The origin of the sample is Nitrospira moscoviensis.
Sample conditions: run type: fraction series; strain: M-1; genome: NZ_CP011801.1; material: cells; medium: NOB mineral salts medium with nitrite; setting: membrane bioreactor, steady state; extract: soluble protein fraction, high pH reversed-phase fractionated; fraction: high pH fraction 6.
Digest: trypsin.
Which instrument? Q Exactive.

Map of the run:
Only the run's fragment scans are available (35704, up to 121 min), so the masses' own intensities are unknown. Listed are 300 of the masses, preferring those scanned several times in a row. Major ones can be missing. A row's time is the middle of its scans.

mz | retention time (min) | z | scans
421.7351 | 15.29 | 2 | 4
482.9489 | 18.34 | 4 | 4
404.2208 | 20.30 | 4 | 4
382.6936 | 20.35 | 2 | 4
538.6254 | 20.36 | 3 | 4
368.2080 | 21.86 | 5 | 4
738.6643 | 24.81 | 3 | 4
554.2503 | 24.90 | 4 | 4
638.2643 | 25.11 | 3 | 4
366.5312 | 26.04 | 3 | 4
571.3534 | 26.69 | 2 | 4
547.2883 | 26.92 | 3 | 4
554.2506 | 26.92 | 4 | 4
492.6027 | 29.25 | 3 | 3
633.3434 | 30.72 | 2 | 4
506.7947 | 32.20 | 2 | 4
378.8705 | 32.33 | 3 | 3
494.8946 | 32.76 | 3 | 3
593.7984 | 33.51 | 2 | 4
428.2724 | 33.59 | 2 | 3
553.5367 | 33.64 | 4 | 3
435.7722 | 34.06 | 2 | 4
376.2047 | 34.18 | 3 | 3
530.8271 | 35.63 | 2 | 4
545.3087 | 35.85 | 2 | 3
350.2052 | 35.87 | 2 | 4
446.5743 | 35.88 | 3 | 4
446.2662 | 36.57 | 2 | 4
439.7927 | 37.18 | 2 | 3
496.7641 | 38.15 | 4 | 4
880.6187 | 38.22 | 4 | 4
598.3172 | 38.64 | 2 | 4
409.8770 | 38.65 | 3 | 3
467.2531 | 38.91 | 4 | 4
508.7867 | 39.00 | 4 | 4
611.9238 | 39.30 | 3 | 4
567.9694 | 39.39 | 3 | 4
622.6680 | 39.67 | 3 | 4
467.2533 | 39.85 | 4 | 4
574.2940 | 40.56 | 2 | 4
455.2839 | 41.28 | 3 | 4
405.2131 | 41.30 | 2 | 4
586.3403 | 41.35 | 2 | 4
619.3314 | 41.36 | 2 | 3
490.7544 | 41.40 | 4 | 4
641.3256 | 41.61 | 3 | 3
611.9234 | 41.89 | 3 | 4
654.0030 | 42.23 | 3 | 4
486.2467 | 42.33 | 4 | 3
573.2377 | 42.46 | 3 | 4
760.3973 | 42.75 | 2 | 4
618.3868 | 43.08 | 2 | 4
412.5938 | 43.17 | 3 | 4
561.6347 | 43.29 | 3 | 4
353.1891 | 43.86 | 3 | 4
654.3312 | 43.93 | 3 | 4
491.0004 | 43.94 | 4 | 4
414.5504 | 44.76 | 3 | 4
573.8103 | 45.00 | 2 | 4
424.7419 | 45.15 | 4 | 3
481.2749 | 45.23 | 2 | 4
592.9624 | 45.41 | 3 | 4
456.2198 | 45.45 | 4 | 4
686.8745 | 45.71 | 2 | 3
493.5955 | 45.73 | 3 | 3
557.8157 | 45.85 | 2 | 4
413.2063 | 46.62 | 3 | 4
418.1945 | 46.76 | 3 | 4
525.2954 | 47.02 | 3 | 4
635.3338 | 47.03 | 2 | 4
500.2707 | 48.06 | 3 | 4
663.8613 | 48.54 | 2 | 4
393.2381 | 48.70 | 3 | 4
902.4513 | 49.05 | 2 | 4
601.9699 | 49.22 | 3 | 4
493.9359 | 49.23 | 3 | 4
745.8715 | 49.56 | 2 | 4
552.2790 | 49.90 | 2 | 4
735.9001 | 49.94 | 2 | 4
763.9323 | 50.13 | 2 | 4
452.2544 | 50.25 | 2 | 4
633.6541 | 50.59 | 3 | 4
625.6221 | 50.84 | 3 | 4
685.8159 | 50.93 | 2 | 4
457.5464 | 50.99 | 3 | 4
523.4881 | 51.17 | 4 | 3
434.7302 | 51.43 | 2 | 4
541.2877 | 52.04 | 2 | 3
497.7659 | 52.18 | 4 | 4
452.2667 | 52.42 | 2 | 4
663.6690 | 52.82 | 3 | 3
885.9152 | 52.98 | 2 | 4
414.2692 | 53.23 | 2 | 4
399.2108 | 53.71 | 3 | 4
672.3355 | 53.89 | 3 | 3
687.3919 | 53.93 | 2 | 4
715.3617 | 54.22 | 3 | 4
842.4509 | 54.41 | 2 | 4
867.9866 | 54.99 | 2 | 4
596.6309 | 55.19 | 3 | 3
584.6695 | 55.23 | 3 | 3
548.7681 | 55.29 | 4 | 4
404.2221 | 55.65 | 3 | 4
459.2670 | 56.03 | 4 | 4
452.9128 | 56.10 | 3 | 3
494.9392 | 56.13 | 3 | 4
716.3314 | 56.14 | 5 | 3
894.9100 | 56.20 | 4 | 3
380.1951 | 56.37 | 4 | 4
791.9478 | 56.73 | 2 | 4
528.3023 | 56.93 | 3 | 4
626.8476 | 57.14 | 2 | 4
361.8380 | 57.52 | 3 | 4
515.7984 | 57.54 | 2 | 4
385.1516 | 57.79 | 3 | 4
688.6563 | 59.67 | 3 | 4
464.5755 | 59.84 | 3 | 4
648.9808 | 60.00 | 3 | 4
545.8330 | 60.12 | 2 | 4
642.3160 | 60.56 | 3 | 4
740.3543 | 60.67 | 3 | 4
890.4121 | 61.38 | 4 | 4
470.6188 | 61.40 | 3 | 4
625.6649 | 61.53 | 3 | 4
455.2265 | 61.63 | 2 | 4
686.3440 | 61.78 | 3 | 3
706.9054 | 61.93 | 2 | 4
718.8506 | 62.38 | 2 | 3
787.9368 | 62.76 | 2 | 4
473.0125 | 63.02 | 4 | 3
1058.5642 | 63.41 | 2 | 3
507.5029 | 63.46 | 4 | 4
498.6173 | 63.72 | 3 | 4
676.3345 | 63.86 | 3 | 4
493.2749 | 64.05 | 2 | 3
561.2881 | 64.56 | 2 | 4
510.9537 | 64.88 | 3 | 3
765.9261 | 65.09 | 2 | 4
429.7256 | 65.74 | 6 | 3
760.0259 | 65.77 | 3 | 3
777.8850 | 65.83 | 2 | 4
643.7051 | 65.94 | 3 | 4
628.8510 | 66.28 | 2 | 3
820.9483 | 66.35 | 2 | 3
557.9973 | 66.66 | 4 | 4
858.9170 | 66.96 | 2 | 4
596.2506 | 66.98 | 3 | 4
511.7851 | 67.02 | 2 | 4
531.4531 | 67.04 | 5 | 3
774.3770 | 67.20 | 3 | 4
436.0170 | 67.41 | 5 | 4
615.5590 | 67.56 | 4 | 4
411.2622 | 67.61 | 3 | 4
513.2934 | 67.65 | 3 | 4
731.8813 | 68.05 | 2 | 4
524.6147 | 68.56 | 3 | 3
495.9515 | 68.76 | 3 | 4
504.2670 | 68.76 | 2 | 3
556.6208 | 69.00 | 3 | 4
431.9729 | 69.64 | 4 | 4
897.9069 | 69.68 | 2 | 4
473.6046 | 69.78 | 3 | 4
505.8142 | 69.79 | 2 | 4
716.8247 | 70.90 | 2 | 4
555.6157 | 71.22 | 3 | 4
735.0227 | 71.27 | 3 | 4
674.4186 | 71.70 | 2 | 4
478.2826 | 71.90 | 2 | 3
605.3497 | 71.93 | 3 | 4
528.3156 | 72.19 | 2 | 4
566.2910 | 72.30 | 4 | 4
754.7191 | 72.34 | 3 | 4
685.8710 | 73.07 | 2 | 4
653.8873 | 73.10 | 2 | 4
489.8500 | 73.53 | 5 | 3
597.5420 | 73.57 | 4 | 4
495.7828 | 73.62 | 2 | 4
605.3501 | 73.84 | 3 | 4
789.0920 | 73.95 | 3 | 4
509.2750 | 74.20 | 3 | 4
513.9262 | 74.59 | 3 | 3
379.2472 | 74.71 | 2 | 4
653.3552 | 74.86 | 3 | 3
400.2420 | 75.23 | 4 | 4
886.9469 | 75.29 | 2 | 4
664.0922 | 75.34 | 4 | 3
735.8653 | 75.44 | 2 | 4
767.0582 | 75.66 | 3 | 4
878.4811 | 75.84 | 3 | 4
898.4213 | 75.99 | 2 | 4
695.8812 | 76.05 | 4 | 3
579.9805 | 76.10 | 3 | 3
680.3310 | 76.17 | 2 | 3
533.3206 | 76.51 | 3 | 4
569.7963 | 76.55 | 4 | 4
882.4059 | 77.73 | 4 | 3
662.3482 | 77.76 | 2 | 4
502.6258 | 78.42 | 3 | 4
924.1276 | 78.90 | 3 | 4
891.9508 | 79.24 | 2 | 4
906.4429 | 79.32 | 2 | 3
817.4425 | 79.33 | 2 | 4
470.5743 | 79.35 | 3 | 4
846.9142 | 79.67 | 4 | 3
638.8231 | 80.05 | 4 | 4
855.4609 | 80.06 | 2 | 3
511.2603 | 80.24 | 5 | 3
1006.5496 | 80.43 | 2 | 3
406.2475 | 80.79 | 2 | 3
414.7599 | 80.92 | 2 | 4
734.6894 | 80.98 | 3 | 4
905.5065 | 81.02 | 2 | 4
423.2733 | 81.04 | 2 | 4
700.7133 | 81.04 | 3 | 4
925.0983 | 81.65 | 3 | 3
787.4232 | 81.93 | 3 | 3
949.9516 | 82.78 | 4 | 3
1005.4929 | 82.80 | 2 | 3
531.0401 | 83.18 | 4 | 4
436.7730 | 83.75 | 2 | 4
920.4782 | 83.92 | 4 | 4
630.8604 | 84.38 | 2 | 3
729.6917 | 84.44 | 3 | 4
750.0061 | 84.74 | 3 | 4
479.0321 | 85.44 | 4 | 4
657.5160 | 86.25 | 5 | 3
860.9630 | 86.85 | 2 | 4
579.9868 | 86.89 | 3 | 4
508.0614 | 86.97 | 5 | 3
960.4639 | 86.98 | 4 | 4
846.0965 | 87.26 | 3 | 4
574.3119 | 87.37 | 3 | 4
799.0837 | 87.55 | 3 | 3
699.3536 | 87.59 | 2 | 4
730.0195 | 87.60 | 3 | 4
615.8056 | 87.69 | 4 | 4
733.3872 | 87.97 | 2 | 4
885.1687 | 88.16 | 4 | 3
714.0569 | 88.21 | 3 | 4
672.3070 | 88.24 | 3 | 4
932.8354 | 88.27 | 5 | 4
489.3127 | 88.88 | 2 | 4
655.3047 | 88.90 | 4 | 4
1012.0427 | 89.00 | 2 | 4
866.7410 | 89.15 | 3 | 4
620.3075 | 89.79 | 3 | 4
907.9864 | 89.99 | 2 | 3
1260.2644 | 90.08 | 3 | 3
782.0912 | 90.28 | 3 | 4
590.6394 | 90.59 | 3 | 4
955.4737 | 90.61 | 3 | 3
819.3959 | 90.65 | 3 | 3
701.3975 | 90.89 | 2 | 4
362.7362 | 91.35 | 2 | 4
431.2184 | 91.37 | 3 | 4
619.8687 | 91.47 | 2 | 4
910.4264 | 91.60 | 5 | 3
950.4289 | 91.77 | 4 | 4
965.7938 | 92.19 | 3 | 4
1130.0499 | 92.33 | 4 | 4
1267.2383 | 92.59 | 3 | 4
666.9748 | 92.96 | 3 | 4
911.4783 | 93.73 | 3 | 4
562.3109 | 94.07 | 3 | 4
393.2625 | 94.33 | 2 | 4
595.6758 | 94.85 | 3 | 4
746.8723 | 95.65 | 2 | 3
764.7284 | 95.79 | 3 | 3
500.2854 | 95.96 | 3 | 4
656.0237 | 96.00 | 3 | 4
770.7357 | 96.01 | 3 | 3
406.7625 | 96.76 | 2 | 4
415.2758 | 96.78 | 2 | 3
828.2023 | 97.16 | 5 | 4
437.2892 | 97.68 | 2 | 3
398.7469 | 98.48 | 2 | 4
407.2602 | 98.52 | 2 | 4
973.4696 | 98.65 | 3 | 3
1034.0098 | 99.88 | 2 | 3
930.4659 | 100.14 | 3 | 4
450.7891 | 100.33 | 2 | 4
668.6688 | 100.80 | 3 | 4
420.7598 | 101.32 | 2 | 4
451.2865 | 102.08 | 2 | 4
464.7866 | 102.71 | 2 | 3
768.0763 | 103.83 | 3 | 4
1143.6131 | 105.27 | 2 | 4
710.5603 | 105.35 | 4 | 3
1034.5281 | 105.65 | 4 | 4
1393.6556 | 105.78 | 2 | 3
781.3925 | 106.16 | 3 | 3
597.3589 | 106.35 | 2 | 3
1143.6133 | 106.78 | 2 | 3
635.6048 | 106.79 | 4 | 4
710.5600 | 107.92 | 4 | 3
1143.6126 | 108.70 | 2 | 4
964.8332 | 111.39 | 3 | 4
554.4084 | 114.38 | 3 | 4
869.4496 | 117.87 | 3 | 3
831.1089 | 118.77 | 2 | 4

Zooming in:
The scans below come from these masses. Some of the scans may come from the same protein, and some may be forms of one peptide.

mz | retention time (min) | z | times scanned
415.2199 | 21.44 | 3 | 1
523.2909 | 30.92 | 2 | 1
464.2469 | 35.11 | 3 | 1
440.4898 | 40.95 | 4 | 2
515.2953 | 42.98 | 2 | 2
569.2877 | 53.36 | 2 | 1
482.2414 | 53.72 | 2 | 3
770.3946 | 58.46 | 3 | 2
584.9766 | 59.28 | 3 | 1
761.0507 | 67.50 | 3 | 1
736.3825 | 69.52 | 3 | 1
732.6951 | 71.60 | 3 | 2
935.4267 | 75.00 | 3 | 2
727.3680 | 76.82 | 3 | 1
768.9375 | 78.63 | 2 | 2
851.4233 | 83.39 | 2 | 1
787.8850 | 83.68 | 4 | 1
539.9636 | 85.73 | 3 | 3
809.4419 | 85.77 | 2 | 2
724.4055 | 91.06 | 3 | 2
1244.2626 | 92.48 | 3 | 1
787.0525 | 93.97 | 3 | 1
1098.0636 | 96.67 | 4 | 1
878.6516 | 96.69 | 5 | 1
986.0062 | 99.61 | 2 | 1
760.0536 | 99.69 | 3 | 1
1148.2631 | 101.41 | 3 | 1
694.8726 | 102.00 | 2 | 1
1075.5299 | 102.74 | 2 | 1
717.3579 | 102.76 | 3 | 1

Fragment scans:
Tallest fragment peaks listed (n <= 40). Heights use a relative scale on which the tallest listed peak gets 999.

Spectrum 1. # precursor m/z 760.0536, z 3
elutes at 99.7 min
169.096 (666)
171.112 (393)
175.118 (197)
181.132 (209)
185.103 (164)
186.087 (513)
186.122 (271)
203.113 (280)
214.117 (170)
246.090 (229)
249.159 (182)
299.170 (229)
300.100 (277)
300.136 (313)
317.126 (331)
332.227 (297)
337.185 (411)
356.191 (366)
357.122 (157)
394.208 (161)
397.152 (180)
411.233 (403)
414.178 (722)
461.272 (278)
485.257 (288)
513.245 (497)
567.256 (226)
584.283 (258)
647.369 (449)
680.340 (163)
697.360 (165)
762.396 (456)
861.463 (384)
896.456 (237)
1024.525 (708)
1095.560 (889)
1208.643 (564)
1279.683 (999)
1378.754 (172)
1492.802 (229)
Peptide: GIQGMPAMNVALAYVDSVEGKK
Posterior probability: 99%
From: Aklaviketone reductase (NITMOv2_2254, A0A0K2GCI7)
Annotated peaks: internal PA at 169.096, b(2) at 171.112, internal QG at 186.087, internal GK at 186.122, internal NV at 214.117, internal MN at 246.090, b(3) at 299.170, internal MPA at 300.136, internal QGM at 317.126, y(3) at 332.227, b(4) at 356.191, internal QGMP at 414.178, y(4) at 461.272, internal PAMNV at 513.245, b(6)-NH3 at 567.256, b(6) at 584.283, y(6) at 647.369, y(7) at 762.396, y(8) at 861.463, y(17)(2+) at 896.456, y(9) at 1024.525, y(10) at 1095.560, y(11) at 1208.643, y(12) at 1279.683, y(13) at 1378.754, y(14) at 1492.802

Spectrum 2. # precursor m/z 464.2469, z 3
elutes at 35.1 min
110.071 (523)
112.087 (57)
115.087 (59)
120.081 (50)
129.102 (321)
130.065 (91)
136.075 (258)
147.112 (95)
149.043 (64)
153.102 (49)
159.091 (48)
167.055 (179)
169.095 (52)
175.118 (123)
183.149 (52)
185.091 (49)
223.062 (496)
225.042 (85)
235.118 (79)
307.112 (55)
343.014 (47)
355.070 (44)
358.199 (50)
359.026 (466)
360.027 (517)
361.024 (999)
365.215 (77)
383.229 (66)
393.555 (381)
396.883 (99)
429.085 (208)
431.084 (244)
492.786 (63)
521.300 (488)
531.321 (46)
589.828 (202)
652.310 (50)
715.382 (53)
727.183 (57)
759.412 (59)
Peptide: DPHGLRPLC[+57.0215]LGR
Posterior probability: 90%
From: Amidophosphoribosyltransferase (purF, A0A0K2GAX0)
Annotated peaks: imm H at 110.071, imm R-NH3 at 112.087, y(1) at 175.118, a(2) at 185.091, y(6)(2+) at 358.199, y(10)(3+) at 393.555, y(8)(2+) at 492.786, y(9)(2+) at 521.300, y(10)(2+) at 589.828, y(6) at 715.382

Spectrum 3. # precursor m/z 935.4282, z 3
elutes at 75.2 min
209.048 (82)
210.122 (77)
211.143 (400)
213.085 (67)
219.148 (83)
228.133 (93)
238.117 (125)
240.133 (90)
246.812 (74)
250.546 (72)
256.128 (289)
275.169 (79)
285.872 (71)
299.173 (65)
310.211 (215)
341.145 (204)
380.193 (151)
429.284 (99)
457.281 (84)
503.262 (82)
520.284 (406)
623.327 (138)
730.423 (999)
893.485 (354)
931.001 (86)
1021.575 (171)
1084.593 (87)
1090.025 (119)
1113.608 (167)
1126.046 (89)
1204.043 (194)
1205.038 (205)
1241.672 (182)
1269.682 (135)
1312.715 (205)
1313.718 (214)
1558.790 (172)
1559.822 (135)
Peptide: AAPGTPDQYC[+57.0215]NAC[+57.0215]FTEKYPIPFTR
Posterior probability: 90%
From: Amidophosphoribosyltransferase (purF, A0A0K2GAX0)
Annotated peaks: internal PGT-H2O at 238.117, b(3) at 240.133, internal PGT at 256.128, internal PDQ at 341.145, b(5)-H2O at 380.193, y(4)-NH3 at 503.262, y(4) at 520.284, y(6) at 730.423, y(7) at 893.485, y(8) at 1021.575, y(19)(2+) at 1204.043

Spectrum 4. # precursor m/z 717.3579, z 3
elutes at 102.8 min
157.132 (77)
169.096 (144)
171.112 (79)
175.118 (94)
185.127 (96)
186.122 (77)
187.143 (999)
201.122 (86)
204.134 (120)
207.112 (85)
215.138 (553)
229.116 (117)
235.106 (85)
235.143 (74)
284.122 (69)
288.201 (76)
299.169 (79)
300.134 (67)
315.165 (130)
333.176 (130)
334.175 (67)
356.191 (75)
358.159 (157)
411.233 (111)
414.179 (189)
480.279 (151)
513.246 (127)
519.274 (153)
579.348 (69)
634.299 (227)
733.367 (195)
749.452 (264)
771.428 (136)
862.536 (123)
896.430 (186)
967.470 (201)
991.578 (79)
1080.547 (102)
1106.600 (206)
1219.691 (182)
Compared with scan 1, the neutral mass is about 128.09 Da lighter. Recurring here: scan 1's b(2), b(3) and b(4). Shifted by that mass: scan 1's y(3) to 204.134 (y(2) here), y(4) to 333.176 (y(3) here), y(6) to 519.274 (y(5) here), y(7) to 634.299 (y(6) here), y(8) to 733.367 (y(7) here).
Peptide: GIQGMPAMNVALAYVDSVEGK
Posterior probability: 99%
From: Aklaviketone reductase (NITMOv2_2254, A0A0K2GCI7)
Annotated peaks: b(2) at 171.112, y(2)-H2O at 186.122, y(2) at 204.134, b(3) at 299.169, internal MPA at 300.134, y(3)-H2O at 315.165, y(3) at 333.176, internal AYV at 334.175, b(4) at 356.191, internal QGMP at 414.179, internal PAMNV at 513.246, y(5) at 519.274, y(6) at 634.299, y(7) at 733.367, y(8) at 896.430, y(9) at 967.470, y(10) at 1080.547

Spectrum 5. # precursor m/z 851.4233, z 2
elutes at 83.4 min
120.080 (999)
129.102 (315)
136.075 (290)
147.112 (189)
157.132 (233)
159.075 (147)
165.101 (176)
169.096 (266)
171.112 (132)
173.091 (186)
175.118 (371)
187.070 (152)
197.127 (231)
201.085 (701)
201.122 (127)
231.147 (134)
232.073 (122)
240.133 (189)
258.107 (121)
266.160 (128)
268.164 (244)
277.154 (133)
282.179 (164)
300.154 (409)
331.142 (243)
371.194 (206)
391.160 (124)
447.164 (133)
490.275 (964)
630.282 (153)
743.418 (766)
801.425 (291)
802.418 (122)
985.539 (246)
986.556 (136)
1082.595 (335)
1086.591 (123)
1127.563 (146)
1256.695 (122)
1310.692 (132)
Peptide: FDQPMPALPVDPAFR with an M+1 precursor
Posterior probability: 90%
From: 3-deoxy-D-manno-octulosonic acid transferase (waaA, A0A0K2GG61)
Annotated peaks: imm F at 120.080, y(1) at 175.118, internal PAL at 282.179, b(3) at 391.160, y(4) at 490.275, y(7) at 801.425, y(9) at 985.539, y(10) at 1082.595, y(12) at 1310.692

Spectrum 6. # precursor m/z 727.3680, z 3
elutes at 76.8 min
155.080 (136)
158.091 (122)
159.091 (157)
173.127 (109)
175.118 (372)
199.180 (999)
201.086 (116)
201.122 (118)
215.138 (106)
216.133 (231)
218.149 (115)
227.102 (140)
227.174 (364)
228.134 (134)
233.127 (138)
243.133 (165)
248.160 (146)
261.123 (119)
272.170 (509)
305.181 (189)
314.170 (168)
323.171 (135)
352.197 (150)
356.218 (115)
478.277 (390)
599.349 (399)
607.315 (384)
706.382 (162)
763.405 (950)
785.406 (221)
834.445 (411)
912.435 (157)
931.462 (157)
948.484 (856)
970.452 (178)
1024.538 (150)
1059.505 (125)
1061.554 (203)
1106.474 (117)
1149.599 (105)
Peptide: EPMKGSASISMINAGVEGFVR
Posterior probability: 90%
From: Aklaviketone reductase (NITMOv2_2254, A0A0K2GCI7)
Annotated peaks: y(1)-NH3 at 158.091, internal SI-CO at 173.127, y(1) at 175.118, internal SI at 201.122, b(2) at 227.102, internal IN at 228.134, y(4) at 478.277, y(5) at 607.315, y(6) at 706.382, y(7) at 763.405, y(8) at 834.445, y(9)-NH3 at 931.462, y(9) at 948.484, b(10)-H2O at 970.452, y(10) at 1061.554

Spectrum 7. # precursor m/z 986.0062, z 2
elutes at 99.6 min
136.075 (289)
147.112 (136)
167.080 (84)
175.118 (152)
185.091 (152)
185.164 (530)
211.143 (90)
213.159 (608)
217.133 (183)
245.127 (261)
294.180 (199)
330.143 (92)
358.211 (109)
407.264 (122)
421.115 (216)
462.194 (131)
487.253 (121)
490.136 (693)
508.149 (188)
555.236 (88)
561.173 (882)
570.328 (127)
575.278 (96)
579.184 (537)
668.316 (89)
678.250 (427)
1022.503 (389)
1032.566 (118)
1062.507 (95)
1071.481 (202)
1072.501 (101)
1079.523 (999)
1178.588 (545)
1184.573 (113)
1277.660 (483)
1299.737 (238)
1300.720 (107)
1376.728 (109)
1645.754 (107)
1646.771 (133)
Peptide: LVIPSYNLGDDDVYLFK
Posterior probability: 99%
From: Putative Patatin-like phospholipase (NITMOv2_3043, A0A0K2GER8)
Annotated peaks: imm Y at 136.075, y(1) at 147.112, a(2) at 185.164, b(2) at 213.159, y(2) at 294.180, y(3) at 407.264, internal PSYN at 462.194, y(4) at 570.328, internal PSYNL at 575.278, y(9) at 1071.481, y(10) at 1184.573, y(14) at 1645.754, y(14)+i at 1646.771
Probably mixed in: C[+57.0215]YNSAVVVGPSGLLGC[+57.0215]YR, charge 2, m/z 986.47; its peaks: y(1) at 175.118, y(4) at 555.236, y(5) at 668.316, y(9) at 1022.503, y(10) at 1079.523, y(11) at 1178.588, y(12) at 1277.660, y(13) at 1376.728

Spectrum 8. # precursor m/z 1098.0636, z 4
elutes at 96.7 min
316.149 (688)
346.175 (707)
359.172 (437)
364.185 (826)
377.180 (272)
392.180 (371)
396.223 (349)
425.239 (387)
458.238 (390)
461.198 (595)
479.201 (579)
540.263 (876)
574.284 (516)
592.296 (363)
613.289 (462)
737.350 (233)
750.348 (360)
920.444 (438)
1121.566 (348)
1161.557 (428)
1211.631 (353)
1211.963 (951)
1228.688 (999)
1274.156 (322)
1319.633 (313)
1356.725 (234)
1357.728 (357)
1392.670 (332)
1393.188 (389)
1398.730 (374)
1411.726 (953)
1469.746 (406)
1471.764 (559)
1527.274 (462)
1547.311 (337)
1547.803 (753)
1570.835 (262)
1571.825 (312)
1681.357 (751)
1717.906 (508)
Peptide: LYSIDYPLVDDPSIHLTVATTRPETLLGDTAVAVHPEDPR with an M+2 precursor
Posterior probability: 60%
From: Valine--tRNA ligase (valS, A0A0K2GDE5), if the peptide is right
Annotated peaks: internal SID at 316.149, b(3)-H2O at 346.175, b(3) at 364.185, internal IDY at 392.180, internal PLVD at 425.239, internal PLVDD at 540.263, b(5)-H2O at 574.284, b(5) at 592.296, y(5) at 613.289, b(6)-H2O at 737.350, y(6) at 750.348, y(8) at 920.444, y(34)(3+) at 1211.631, y(34)(3+)+i at 1211.963, y(26)(2+) at 1398.730, y(29)(2+) at 1547.311, y(29)(2+)+i at 1547.803, y(15)-H2O at 1571.825

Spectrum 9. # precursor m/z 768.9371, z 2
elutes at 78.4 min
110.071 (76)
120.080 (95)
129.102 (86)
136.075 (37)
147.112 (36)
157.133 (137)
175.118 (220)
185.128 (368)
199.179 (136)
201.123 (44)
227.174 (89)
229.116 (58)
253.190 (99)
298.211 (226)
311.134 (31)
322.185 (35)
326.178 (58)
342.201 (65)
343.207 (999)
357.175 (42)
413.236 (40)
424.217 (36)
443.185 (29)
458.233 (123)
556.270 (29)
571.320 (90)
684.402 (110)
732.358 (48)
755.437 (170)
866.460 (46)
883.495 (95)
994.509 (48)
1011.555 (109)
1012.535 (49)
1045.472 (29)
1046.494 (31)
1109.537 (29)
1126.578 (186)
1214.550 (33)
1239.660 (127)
Peptide: LAILDQQALLDPAR
Posterior probability: 99%
From: Valine--tRNA ligase (valS, A0A0K2GDE5)
Annotated peaks: a(2) at 157.133, y(1) at 175.118, b(2) at 185.128, internal IL-CO at 199.179, internal LD-CO at 201.123, internal IL at 227.174, internal LD at 229.116, b(3) at 298.211, y(3)-NH3 at 326.178, internal ILD at 342.201, y(3) at 343.207, internal LDQ at 357.175, internal AILD at 413.236, internal DQQA at 443.185, y(4) at 458.233, y(5) at 571.320, y(6) at 684.402, y(7) at 755.437, y(8) at 883.495, y(9) at 1011.555, y(10) at 1126.578, y(11) at 1239.660

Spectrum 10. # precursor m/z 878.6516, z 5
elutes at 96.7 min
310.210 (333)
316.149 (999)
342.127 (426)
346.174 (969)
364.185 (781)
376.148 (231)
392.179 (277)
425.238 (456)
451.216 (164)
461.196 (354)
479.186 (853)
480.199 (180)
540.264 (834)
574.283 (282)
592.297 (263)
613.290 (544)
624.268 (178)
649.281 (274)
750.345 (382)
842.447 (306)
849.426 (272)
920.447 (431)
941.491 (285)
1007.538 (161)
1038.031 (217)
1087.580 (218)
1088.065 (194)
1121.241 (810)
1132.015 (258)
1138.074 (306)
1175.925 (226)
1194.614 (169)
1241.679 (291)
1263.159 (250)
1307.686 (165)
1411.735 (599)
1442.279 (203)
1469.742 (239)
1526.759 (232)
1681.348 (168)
Peptide: LYSIDYPLVDDPSIHLTVATTRPETLLGDTAVAVHPEDPR with an M+2 precursor
Posterior probability: 60%
From: Valine--tRNA ligase (valS, A0A0K2GDE5), if the peptide is right
Annotated peaks: internal PLV at 310.210, internal SID at 316.149, internal PED at 342.127, b(3)-H2O at 346.174, b(3) at 364.185, internal DYP at 376.148, internal IDY at 392.179, internal PLVD at 425.238, internal HPED at 479.186, internal PLVDD at 540.264, b(5)-H2O at 574.283, b(5) at 592.297, y(5) at 613.290, y(6) at 750.345, y(7) at 849.426, y(8) at 920.447, y(20)(2+) at 1087.580, y(21)(2+) at 1138.074

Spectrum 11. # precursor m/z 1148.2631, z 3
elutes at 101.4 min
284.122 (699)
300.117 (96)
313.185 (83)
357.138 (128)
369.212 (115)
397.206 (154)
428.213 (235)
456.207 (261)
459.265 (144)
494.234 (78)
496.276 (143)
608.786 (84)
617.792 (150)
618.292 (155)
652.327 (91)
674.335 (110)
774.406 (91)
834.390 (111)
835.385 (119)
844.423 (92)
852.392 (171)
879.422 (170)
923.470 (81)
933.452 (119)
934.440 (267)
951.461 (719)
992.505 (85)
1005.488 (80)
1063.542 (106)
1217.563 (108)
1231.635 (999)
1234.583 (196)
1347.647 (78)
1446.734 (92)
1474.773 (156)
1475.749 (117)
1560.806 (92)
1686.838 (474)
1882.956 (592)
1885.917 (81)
Peptide: QLAHESWVPADIVIPVPDSGVPAALGYAEGGGIR with an M+1 precursor
Posterior probability: 90%
From: Amidophosphoribosyltransferase (purF, A0A0K2GAX0)
Annotated peaks: internal PAD at 284.122, internal PDS at 300.117, b(3) at 313.185, internal PDSG at 357.138, internal PADI at 397.206, internal PDSGV at 456.207, y(5) at 459.265, internal PADIV at 496.276, b(11)-H2O(2+) at 608.786, b(11)(2+) at 617.792, b(11)(2+)+i at 618.292, b(12)(2+) at 674.335, b(7)-H2O at 834.390, b(7) at 852.392, y(9) at 879.422, a(8) at 923.470, b(8)-H2O at 933.452, b(8)-NH3 at 934.440, b(8) at 951.461, y(10) at 992.505, y(11) at 1063.542, b(11)-NH3 at 1217.563, y(13) at 1231.635, b(11) at 1234.583, b(12) at 1347.647, b(13) at 1446.734, y(16) at 1474.773, y(18) at 1686.838, y(20) at 1882.956

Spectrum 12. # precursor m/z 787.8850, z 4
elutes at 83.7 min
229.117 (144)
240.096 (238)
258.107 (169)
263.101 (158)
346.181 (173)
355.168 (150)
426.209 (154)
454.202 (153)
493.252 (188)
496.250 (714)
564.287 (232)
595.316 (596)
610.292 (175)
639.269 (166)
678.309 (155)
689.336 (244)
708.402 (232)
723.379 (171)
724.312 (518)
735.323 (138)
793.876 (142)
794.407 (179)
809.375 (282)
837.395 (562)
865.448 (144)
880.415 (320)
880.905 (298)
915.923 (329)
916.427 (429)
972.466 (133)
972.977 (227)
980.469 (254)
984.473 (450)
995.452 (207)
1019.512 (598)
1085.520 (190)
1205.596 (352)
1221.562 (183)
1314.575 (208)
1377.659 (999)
Peptide: GLGLSDHEPLWLAGSTHPGEEEQLVSAYR
Posterior probability: 90%
From: 3-deoxy-D-manno-octulosonic acid transferase (waaA, A0A0K2GG61)
Annotated peaks: internal EQ-H2O at 240.096, internal EQ at 258.107, y(4) at 496.250, y(5) at 595.316, y(12)(2+) at 689.336, y(6) at 708.402, b(8) at 809.375, y(16)(2+) at 880.415, y(17)(2+) at 915.923, y(17)(2+)+i at 916.427, y(18)(2+) at 972.466, b(10) at 1019.512, b(11) at 1205.596, y(12) at 1377.659

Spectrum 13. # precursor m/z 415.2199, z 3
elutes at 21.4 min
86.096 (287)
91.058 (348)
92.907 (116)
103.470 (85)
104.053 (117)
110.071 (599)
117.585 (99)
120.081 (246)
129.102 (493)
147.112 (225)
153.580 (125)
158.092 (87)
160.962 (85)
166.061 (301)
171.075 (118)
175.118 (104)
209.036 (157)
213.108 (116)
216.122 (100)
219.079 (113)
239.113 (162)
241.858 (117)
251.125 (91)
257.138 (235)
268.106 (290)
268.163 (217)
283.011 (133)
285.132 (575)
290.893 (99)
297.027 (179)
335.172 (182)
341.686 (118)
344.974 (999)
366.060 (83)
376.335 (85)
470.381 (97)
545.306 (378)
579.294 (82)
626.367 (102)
Peptide: none found

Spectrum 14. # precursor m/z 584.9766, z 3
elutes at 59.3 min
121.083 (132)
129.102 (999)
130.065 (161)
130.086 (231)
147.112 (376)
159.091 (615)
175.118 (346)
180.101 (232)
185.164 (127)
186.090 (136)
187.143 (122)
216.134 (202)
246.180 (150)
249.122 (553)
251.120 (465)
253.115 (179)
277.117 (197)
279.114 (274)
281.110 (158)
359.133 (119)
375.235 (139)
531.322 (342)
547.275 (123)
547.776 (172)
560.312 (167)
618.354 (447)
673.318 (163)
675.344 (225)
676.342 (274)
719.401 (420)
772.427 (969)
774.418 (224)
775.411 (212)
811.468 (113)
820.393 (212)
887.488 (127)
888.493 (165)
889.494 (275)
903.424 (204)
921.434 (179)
Peptide: SIRDGGSFTLTSGVLSR
Posterior probability: 99%
From: Aklaviketone reductase (NITMOv2_2254, A0A0K2GCI7)
Annotated peaks: y(1) at 175.118, y(3) at 375.235, y(5) at 531.322, y(6) at 618.354, b(7) at 673.318, y(7) at 719.401, b(8) at 820.393, b(9)-H2O at 903.424, b(9) at 921.434

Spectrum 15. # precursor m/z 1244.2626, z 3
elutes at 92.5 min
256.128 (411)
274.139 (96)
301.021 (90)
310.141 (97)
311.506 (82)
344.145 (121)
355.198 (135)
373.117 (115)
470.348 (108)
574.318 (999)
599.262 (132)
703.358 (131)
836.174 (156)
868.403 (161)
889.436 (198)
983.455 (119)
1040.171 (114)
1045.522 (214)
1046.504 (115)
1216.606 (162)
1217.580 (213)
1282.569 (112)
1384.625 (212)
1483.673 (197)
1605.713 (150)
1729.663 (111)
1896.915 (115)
Peptide: unassigned

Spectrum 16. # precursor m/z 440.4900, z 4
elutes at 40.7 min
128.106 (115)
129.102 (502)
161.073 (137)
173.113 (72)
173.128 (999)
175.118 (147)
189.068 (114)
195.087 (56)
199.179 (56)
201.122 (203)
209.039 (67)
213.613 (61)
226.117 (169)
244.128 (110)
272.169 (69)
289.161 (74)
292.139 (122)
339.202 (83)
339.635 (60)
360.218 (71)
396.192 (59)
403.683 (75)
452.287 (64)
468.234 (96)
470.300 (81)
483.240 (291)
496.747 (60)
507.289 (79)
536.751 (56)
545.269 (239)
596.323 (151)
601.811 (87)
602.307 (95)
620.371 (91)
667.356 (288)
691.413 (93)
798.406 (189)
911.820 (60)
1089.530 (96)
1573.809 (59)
Peptide: TVLDKLPGHMAIGHNR
Posterior probability: 99%
From: Amidophosphoribosyltransferase (purF, A0A0K2GAX0)
Annotated peaks: a(2) at 173.128, y(1) at 175.118, internal GH at 195.087, b(2) at 201.122, y(3)(2+) at 213.613, internal DK at 244.128, y(2) at 289.161, internal PGH at 292.139, y(8)(2+) at 468.234, y(4) at 483.240, y(9)(2+) at 496.747, y(10)-NH3(2+) at 536.751, y(10)(2+) at 545.269, y(5) at 596.323, y(11)(2+) at 601.811, y(6) at 667.356, y(7) at 798.406, y(10) at 1089.530

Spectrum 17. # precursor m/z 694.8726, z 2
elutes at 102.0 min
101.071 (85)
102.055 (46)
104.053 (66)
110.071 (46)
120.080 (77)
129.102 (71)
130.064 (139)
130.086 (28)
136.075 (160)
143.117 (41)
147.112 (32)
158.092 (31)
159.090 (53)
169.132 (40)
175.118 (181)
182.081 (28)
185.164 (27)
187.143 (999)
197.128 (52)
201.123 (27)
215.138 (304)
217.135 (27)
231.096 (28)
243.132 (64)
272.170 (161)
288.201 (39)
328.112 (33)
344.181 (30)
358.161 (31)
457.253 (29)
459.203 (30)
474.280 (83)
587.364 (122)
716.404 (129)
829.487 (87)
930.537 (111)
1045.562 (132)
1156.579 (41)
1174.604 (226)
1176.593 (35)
Peptide: TLEDTLEIWLR
Posterior probability: 99%
From: Valine--tRNA ligase (valS, A0A0K2GDE5)
Annotated peaks: imm E at 102.055, y(1)-NH3 at 158.092, imm W at 159.090, y(1) at 175.118, a(2) at 187.143, b(2)-H2O at 197.128, b(2) at 215.138, internal LE at 243.132, y(2) at 288.201, b(3) at 344.181, internal LED at 358.161, y(3)-NH3 at 457.253, b(4) at 459.203, y(3) at 474.280, y(4) at 587.364, y(5) at 716.404, y(6) at 829.487, y(7) at 930.537, y(8) at 1045.562, y(9) at 1174.604

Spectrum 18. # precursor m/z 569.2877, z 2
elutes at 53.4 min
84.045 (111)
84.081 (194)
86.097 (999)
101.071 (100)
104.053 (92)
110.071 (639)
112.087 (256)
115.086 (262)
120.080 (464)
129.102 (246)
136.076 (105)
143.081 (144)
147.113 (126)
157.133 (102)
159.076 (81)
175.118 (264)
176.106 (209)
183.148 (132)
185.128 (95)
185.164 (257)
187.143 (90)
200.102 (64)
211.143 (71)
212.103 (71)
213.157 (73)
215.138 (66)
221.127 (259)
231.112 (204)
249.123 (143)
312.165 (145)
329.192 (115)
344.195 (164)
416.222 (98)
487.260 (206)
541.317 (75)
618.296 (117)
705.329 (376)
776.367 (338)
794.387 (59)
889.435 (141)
Peptide: FTLASMASPGR
Posterior probability: 99%
From: Valine--tRNA ligase (valS, A0A0K2GDE5)
Annotated peaks: imm L/I at 86.097, imm M at 104.053, imm R-NH3 at 112.087, imm F at 120.080, internal LA-CO at 157.133, internal AS at 159.076, y(1) at 175.118, internal LA at 185.128, internal TL-CO at 187.143, internal TL at 215.138, a(2) at 221.127, b(2)-H2O at 231.112, b(2) at 249.123, y(3)-NH3 at 312.165, y(3) at 329.192, b(3)-H2O at 344.195, y(4) at 416.222, y(5) at 487.260, y(6) at 618.296, y(7) at 705.329, y(8) at 776.367

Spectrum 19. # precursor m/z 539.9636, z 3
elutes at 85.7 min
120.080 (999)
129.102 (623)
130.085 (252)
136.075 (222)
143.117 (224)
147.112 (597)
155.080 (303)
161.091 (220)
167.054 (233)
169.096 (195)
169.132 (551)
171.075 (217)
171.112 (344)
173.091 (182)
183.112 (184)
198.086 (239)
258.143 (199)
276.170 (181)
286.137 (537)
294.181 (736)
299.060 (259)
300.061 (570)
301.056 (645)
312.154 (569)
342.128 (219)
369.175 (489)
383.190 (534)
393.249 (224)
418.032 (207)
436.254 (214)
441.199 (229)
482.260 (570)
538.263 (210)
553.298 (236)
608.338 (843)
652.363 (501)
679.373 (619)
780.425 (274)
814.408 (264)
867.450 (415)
Peptide: LGPVDAVVSTAGSAVFK
Posterior probability: 99%
From: Aklaviketone reductase (NITMOv2_2254, A0A0K2GCI7)
Annotated peaks: imm F at 120.080, y(1)-H2O at 129.102, y(1)-NH3 at 130.085, a(2) at 143.117, y(1) at 147.112, internal GP at 155.080, b(2) at 171.112, internal TA at 173.091, internal SAV at 258.143, y(2)-H2O at 276.170, internal VDA at 286.137, y(2) at 294.181, internal PVD at 312.154, internal GPVD at 369.175, internal PVDA at 383.190, y(3) at 393.249, b(5) at 482.260, b(6) at 553.298, y(6) at 608.338, b(7) at 652.363, y(7) at 679.373, y(8) at 780.425, y(9) at 867.450

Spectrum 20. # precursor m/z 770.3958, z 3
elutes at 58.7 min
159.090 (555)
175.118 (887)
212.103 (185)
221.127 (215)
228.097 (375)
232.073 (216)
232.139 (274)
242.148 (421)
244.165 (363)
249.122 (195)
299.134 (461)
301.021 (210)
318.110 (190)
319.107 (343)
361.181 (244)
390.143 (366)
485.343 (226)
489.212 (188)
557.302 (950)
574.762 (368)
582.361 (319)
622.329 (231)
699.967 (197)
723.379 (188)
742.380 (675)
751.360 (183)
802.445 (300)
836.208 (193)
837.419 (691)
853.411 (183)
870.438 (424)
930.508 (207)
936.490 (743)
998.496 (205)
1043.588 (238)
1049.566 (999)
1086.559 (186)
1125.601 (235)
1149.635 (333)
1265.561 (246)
Peptide: KGHAITVVFDGWQQGQPVEGR
Posterior probability: 90%
From: NYN domain-containing protein (NITMOv2_3463, A0A0K2GFW7)
Annotated peaks: imm W at 159.090, y(1) at 175.118, y(2) at 232.139, y(3) at 361.181, y(5) at 557.302, y(7) at 742.380, y(8)-NH3 at 853.411, y(8) at 870.438, y(9) at 998.496, b(11) at 1125.601
Probably mixed in: TGC[+57.0215]AVLVNTSFNVR, charge 2, m/z 769.39; its peaks: b(3) at 319.107, b(4) at 390.143, b(5) at 489.212, y(5) at 622.329, y(6) at 723.379, y(7) at 837.419, y(8) at 936.490, y(9) at 1049.566

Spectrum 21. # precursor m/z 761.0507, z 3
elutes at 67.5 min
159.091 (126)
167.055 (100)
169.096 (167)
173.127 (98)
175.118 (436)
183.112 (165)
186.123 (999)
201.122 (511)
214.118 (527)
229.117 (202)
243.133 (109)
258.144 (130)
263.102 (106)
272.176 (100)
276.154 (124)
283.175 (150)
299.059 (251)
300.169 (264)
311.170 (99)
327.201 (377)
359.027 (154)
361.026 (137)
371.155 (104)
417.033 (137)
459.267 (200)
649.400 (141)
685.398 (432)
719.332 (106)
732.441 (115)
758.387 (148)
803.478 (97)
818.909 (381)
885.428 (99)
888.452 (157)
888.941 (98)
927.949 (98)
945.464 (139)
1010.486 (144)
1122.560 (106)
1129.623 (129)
Peptide: NVLWMPGTDHAGIATQNVVEK with an M+1 precursor
Posterior probability: 85%
From: Valine--tRNA ligase (valS, A0A0K2GDE5)
Annotated peaks: imm W at 159.091, a(2) at 186.123, b(2) at 214.118, y(2)-H2O at 258.144, y(2) at 276.154, b(3) at 327.201, internal PGTD at 371.155, y(16)(2+) at 818.909, y(11) at 1129.623

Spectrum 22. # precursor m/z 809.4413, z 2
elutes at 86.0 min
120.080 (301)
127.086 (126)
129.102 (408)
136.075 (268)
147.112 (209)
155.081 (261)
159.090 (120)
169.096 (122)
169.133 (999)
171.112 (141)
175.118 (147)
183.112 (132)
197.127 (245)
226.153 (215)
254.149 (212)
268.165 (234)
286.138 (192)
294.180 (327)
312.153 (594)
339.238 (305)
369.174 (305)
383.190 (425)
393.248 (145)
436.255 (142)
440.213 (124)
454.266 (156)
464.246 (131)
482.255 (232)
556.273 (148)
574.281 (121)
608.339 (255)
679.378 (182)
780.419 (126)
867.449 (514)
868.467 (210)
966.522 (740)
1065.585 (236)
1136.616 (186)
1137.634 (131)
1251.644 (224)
Same neutral mass as scan 19, at another charge and at about the same time. The peaks in common include that scan's b(5), y(1), y(2), y(3), y(6), y(7), y(8) and y(9).
Peptide: LGPVDAVVSTAGSAVFK
Posterior probability: 99%
From: Aklaviketone reductase (NITMOv2_2254, A0A0K2GCI7)
Annotated peaks: imm F at 120.080, internal GP-CO at 127.086, y(1)-H2O at 129.102, y(1) at 147.112, internal GP at 155.081, internal PV-CO at 169.133, b(2) at 171.112, internal PV at 197.127, internal GPV at 254.149, b(3) at 268.165, internal VDA at 286.138, y(2) at 294.180, internal PVD at 312.153, internal GPVD at 369.174, internal PVDA at 383.190, y(3) at 393.248, a(5) at 454.266, b(5)-H2O at 464.246, b(5) at 482.255, y(6) at 608.339, y(7) at 679.378, y(8) at 780.419, y(9) at 867.449, y(10) at 966.522, y(11) at 1065.585, y(12) at 1136.616, y(13) at 1251.644

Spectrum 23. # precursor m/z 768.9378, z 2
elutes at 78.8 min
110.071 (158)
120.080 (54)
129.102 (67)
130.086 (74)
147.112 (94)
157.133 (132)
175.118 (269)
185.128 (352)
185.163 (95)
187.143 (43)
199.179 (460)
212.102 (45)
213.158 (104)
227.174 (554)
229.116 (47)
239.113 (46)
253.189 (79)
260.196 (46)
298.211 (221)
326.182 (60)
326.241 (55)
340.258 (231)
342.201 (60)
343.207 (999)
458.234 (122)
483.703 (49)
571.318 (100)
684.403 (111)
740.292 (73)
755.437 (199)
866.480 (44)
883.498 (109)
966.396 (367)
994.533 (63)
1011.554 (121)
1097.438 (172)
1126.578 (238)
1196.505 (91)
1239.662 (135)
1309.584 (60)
Same precursor as scan 9 and at about the same time. Recurring here: scan 9's y(4), y(5), y(6), y(7), y(8), y(9), y(10) and y(11).
Peptide: LAILDQQALLDPAR
Posterior probability: 99%
From: Valine--tRNA ligase (valS, A0A0K2GDE5)
Annotated peaks: a(2) at 157.133, y(1) at 175.118, b(2) at 185.128, internal IL-CO at 199.179, internal IL at 227.174, internal LD at 229.116, b(3) at 298.211, y(3)-NH3 at 326.182, internal ILD at 342.201, y(3) at 343.207, y(4) at 458.234, y(5) at 571.318, y(6) at 684.403, y(7) at 755.437, y(8) at 883.498, y(9)-NH3 at 994.533, y(9) at 1011.554, y(10) at 1126.578, y(11) at 1239.662

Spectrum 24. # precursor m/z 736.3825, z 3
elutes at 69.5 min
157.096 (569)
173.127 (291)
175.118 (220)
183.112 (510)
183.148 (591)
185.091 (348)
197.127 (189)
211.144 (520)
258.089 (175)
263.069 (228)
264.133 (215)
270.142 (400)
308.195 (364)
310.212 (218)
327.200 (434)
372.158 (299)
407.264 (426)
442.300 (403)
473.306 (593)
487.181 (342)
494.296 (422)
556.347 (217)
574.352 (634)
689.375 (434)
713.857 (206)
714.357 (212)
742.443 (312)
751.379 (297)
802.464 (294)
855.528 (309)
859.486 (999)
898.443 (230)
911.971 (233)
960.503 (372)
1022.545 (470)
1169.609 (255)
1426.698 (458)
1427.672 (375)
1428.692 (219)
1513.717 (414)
Peptide: ISSPPIVSPC[+57.0215]FYGIDTPTKK
Posterior probability: 99%
From: Amidophosphoribosyltransferase (purF, A0A0K2GAX0)
Annotated peaks: internal SP-CO at 157.096, a(2) at 173.127, b(2)-H2O at 183.112, internal PI-CO at 183.148, internal SP at 185.091, internal PI at 211.144, internal PC[+57.0215] at 258.089, b(3)-H2O at 270.142, internal PPI at 308.195, internal PIV at 310.212, internal PTK at 327.200, internal PPIV at 407.264, y(4) at 473.306, internal PPIVS at 494.296, y(5)-H2O at 556.347, y(5) at 574.352, y(6) at 689.375, y(12)(2+) at 713.857, y(12)(2+)+i at 714.357, y(7) at 802.464, y(8) at 859.486, y(16)(2+) at 911.971, y(17)(2+) at 960.503, y(9) at 1022.545, y(10) at 1169.609, y(12) at 1426.698, y(13) at 1513.717

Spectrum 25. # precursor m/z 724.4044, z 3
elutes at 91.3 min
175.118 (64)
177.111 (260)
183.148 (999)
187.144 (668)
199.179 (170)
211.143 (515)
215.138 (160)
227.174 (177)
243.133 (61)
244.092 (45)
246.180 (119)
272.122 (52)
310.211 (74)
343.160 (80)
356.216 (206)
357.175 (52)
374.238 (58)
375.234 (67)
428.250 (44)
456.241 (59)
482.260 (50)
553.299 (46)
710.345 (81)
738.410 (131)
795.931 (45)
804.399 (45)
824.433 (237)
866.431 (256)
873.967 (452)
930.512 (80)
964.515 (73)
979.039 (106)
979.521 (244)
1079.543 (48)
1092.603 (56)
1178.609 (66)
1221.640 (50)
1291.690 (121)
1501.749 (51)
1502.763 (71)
Peptide: TIPIVGDAILVDREFGTGAVK
Posterior probability: 99%
From: Valine--tRNA ligase (valS, A0A0K2GDE5)
Annotated peaks: a(2) at 187.144, b(2) at 215.138, internal GDA at 244.092, y(2) at 246.180, internal VGD at 272.122, internal PIV at 310.211, internal VGDA at 343.160, internal GDAI at 357.175, y(4) at 374.238, internal PIVGD at 482.260, internal PIVGDA at 553.299, y(14)(2+) at 738.410, y(15)(2+) at 795.931, y(16)(2+) at 824.433, y(17)(2+) at 873.967, y(18)(2+) at 930.512, y(9) at 964.515, y(19)(2+) at 979.039, y(10) at 1079.543, y(11) at 1178.609, y(12) at 1291.690

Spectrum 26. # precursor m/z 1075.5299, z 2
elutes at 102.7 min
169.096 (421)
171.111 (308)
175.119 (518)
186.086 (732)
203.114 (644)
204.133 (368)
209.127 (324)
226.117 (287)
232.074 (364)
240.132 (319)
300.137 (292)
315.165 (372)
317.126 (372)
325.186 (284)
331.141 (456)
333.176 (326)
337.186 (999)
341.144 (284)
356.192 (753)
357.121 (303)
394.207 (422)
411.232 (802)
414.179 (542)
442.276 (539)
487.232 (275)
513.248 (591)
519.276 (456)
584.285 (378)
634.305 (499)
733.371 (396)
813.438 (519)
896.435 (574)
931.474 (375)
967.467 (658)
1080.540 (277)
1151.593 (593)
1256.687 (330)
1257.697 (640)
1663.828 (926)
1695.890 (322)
The same neutral mass as scan 4, at another charge and at about the same time. Recurring here: scan 4's b(4), y(2), y(3), y(5), y(6), y(7), y(8) and y(9).
Peptide: GIQGMPAMNVALAYVDSVEGK
Posterior probability: 99%
From: Aklaviketone reductase (NITMOv2_2254, A0A0K2GCI7)
Annotated peaks: b(2) at 171.111, y(2) at 204.133, internal MPA at 300.137, y(3)-H2O at 315.165, internal QGM at 317.126, y(3) at 333.176, b(4) at 356.192, internal QGMP at 414.179, b(5) at 487.232, internal PAMNV at 513.248, y(5) at 519.276, b(6) at 584.285, y(6) at 634.305, y(7) at 733.371, y(8) at 896.435, y(9) at 967.467, y(11) at 1151.593, y(16) at 1663.828

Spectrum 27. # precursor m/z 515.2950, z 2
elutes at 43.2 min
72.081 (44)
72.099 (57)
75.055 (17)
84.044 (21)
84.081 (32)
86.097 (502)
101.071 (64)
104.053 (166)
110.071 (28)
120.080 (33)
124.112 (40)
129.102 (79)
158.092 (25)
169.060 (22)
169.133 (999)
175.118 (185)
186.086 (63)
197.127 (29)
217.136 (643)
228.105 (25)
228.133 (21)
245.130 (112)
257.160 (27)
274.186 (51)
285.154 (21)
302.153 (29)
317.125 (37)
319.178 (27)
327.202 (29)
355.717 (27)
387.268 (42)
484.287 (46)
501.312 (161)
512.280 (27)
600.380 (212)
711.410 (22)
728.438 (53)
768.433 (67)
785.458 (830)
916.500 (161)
Peptide: LMGQVNLVR
Posterior probability: 99%
From: Aklaviketone reductase (NITMOv2_2254, A0A0K2GCI7)
Annotated peaks: imm V at 72.081, imm Q-NH3 at 84.044, imm L/I at 86.097, imm Q at 101.071, imm M at 104.053, y(1)-NH3 at 158.092, y(1) at 175.118, internal GQ at 186.086, a(2) at 217.136, internal QV at 228.133, b(2) at 245.130, y(2)-NH3 at 257.160, y(2) at 274.186, internal GQV at 285.154, b(3) at 302.153, internal MGQ at 317.125, internal VNL at 327.202, y(3) at 387.268, y(4)-NH3 at 484.287, y(4) at 501.312, y(5) at 600.380, y(6)-NH3 at 711.410, y(6) at 728.438, y(7)-NH3 at 768.433, y(7) at 785.458, y(8) at 916.500

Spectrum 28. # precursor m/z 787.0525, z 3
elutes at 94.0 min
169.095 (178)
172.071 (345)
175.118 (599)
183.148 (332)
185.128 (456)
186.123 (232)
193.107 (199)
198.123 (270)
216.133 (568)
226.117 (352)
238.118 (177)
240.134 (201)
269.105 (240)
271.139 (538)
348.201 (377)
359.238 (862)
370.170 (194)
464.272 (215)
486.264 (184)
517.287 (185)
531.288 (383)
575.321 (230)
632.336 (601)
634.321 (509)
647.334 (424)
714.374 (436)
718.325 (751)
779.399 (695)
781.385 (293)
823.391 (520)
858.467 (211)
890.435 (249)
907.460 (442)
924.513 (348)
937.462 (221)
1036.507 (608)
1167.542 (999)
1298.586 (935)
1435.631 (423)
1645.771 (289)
Peptide: SKGNVIDPLHMMEQFGTDALR
Posterior probability: 99%
From: Valine--tRNA ligase (valS, A0A0K2GDE5)
Annotated peaks: internal GN at 172.071, y(1) at 175.118, internal AL at 185.128, internal KG at 186.123, b(2)-H2O at 198.123, b(2) at 216.133, internal HM at 269.105, internal GNV at 271.139, internal PLH at 348.201, y(3) at 359.238, b(4)-NH3 at 370.170, b(5) at 486.264, b(10)(2+) at 531.288, y(6) at 632.336, b(7) at 714.374, y(12)(2+) at 718.325, y(7) at 779.399, parent-NH3(3+) at 781.385, y(14)(2+) at 823.391, y(8)-NH3 at 890.435, y(8) at 907.460, b(9) at 924.513, y(9) at 1036.507, y(10) at 1167.542, y(11) at 1298.586, y(12) at 1435.631, y(14) at 1645.771

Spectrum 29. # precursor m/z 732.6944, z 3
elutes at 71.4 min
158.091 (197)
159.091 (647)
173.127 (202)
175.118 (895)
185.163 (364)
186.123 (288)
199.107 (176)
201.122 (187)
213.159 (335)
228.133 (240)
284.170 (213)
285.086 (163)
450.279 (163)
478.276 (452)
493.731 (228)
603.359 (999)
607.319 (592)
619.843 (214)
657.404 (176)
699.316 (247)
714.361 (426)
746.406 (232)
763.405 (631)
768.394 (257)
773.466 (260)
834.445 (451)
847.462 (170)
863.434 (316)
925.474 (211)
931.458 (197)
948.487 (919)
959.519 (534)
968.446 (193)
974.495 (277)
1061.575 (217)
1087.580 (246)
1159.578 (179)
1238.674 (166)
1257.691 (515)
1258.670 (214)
Relative to scan 6, this peptide measures about 15.98 Da heavier. Recurring here: scan 6's y(1), y(4), y(5), y(7), y(8), y(9) and y(10).
Peptide: EPM[+15.9949]KGSASISMINAGVEGFVR
Posterior probability: 75%
Competing matches: EPMKGSASISM[+15.9949]INAGVEGFVR, probability 15%
Too few site-determining ions to place the modification firmly.
From: Aklaviketone reductase (NITMOv2_2254, A0A0K2GCI7)
Annotated peaks (best match): y(1)-NH3 at 158.091, y(1) at 175.118, a(2) at 199.107, internal AGV at 228.133, y(4) at 478.276, b(10)-H2O(2+) at 493.731, y(5) at 607.319, b(7)-H2O at 699.316, y(7) at 763.405, y(8) at 834.445, y(9)-NH3 at 931.458, y(9) at 948.487, y(10) at 1061.575

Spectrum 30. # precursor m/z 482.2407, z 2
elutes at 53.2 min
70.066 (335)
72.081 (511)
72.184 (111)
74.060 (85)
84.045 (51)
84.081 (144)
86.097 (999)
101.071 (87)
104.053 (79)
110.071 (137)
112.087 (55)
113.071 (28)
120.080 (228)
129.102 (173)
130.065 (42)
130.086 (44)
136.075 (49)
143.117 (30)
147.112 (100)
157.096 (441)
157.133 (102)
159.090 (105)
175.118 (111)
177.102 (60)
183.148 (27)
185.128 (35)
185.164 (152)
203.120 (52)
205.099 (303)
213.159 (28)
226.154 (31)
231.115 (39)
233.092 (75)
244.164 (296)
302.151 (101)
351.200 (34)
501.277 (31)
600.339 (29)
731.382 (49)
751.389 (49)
Peptide: TMMVAWPK
Posterior probability: 99%
From: Uncharacterized protein (NITMOv2_0482, A0A0K2G7J4)
Annotated peaks: imm P at 70.066, imm V at 72.081, a(1) at 74.060, imm K-NH3 at 84.081, imm M at 104.053, y(1)-H2O at 129.102, y(1)-NH3 at 130.086, y(1) at 147.112, imm W at 159.090, a(2) at 205.099, y(2)-H2O at 226.154, b(2) at 233.092, y(2) at 244.164, internal MVA at 302.151, y(4) at 501.277, y(5) at 600.339, y(6) at 731.382

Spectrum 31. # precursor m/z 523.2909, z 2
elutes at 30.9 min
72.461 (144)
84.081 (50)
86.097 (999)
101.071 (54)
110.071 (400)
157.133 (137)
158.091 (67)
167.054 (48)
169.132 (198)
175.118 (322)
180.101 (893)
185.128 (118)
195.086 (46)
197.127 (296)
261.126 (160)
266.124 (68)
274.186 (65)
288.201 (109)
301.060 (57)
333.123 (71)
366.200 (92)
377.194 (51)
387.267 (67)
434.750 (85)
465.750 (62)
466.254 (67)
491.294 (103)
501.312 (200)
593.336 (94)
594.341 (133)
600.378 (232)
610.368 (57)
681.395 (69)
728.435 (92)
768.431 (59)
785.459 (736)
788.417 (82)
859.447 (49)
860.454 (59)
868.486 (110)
Against scan 27, this peptide measures about 15.99 Da heavier. Recurring here: that scan's y(1), y(2), y(3), y(4), y(5), y(6) and y(7). Moved by the same mass: scan 27's b(2) to 261.126.
Peptide: LM[+15.9949]GQVNLVR
Posterior probability: 99%
From: Aklaviketone reductase (NITMOv2_2254, A0A0K2GCI7)
Annotated peaks: imm L/I at 86.097, imm Q at 101.071, y(1)-NH3 at 158.091, y(1) at 175.118, b(2)-CH4SO at 197.127, b(2) at 261.126, y(2) at 274.186, internal M[+15.9949]GQ at 333.123, y(3) at 387.267, parent-CH4SO(2+) at 491.294, y(4) at 501.312, y(5) at 600.378, y(6) at 728.435, y(7)-NH3 at 768.431, y(7) at 785.459

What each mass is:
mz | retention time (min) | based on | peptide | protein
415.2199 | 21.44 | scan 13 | unknown | -
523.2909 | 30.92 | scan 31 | LM[+15.9949]GQVNLVR | Aklaviketone reductase (A0A0K2GCI7)
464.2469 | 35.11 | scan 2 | DPHGLRPLC[+57.0215]LGR | purF
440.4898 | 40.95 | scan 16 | TVLDKLPGHMAIGHNR | purF
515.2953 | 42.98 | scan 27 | LMGQVNLVR | Aklaviketone reductase (A0A0K2GCI7)
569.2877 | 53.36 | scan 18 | FTLASMASPGR | valS
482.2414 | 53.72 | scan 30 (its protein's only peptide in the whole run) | TMMVAWPK | Uncharacterized protein (A0A0K2G7J4) (rests on one peptide)
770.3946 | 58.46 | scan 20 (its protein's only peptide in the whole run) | KGHAITVVFDGWQQGQPVEGR | NYN domain-containing protein (A0A0K2GFW7) (rests on one peptide)
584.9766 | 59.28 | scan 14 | SIRDGGSFTLTSGVLSR | Aklaviketone reductase (A0A0K2GCI7)
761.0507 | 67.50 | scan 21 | NVLWMPGTDHAGIATQNVVEK with an M+1 precursor | valS
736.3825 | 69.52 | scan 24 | ISSPPIVSPC[+57.0215]FYGIDTPTKK | purF
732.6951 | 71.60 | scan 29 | EPM[+15.9949]KGSASISMINAGVEGFVR (site uncertain) | Aklaviketone reductase (A0A0K2GCI7)
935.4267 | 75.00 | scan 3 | AAPGTPDQYC[+57.0215]NAC[+57.0215]FTEKYPIPFTR | purF
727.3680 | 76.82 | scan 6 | EPMKGSASISMINAGVEGFVR | Aklaviketone reductase (A0A0K2GCI7)
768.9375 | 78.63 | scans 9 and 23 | LAILDQQALLDPAR | valS
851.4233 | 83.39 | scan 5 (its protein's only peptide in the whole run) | FDQPMPALPVDPAFR with an M+1 precursor | waaA (rests on one peptide)
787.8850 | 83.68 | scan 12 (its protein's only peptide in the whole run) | GLGLSDHEPLWLAGSTHPGEEEQLVSAYR | waaA (rests on one peptide)
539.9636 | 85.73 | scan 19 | LGPVDAVVSTAGSAVFK | Aklaviketone reductase (A0A0K2GCI7)
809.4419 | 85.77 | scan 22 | LGPVDAVVSTAGSAVFK | Aklaviketone reductase (A0A0K2GCI7)
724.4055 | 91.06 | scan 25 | TIPIVGDAILVDREFGTGAVK | valS
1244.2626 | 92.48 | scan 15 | unknown | -
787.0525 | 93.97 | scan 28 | SKGNVIDPLHMMEQFGTDALR | valS
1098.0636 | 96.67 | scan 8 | LYSIDYPLVDDPSIHLTVATTRPETLLGDTAVAVHPEDPR with an M+2 precursor (uncertain) | valS, if the peptide is right
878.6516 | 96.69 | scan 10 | LYSIDYPLVDDPSIHLTVATTRPETLLGDTAVAVHPEDPR with an M+2 precursor (uncertain) | valS, if the peptide is right
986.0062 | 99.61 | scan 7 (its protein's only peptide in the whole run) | LVIPSYNLGDDDVYLFK | Putative Patatin-like phospholipase (A0A0K2GER8) (rests on one peptide)
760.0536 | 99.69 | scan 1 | GIQGMPAMNVALAYVDSVEGKK | Aklaviketone reductase (A0A0K2GCI7)
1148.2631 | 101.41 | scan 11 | QLAHESWVPADIVIPVPDSGVPAALGYAEGGGIR with an M+1 precursor | purF
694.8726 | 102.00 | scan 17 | TLEDTLEIWLR | valS
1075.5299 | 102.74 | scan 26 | GIQGMPAMNVALAYVDSVEGK | Aklaviketone reductase (A0A0K2GCI7)
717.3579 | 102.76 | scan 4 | GIQGMPAMNVALAYVDSVEGK | Aklaviketone reductase (A0A0K2GCI7)

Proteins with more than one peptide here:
- Scans 1, 4, 6, 14, 19, 22, 26, 27, 29 and 31: 6 peptides of Aklaviketone reductase (NITMOv2_2254, A0A0K2GCI7). These scans cover residues 53-69, 87-95, 100-137 and 168-189 of its 200 residues.
- Scans 2, 3, 11, 16 and 24: 5 peptides of Amidophosphoribosyltransferase (purF, A0A0K2GAX0). These scans cover residues 73-88, 188-199, 281-314, 389-408 and 440-463 of its 476 residues.
- Scans 5 and 12: 2 peptides of 3-deoxy-D-manno-octulosonic acid transferase (waaA, A0A0K2GG61). These scans cover residues 234-248 and 250-278 of its 467 residues.
- Scans 9, 17, 18, 21, 23, 25 and 28: 6 peptides of Valine--tRNA ligase (valS, A0A0K2GDE5). These scans cover residues 77-97, 257-277, 298-311, 560-591 and 701-711 of its 913 residues. Scans 8 and 10 may belong here too.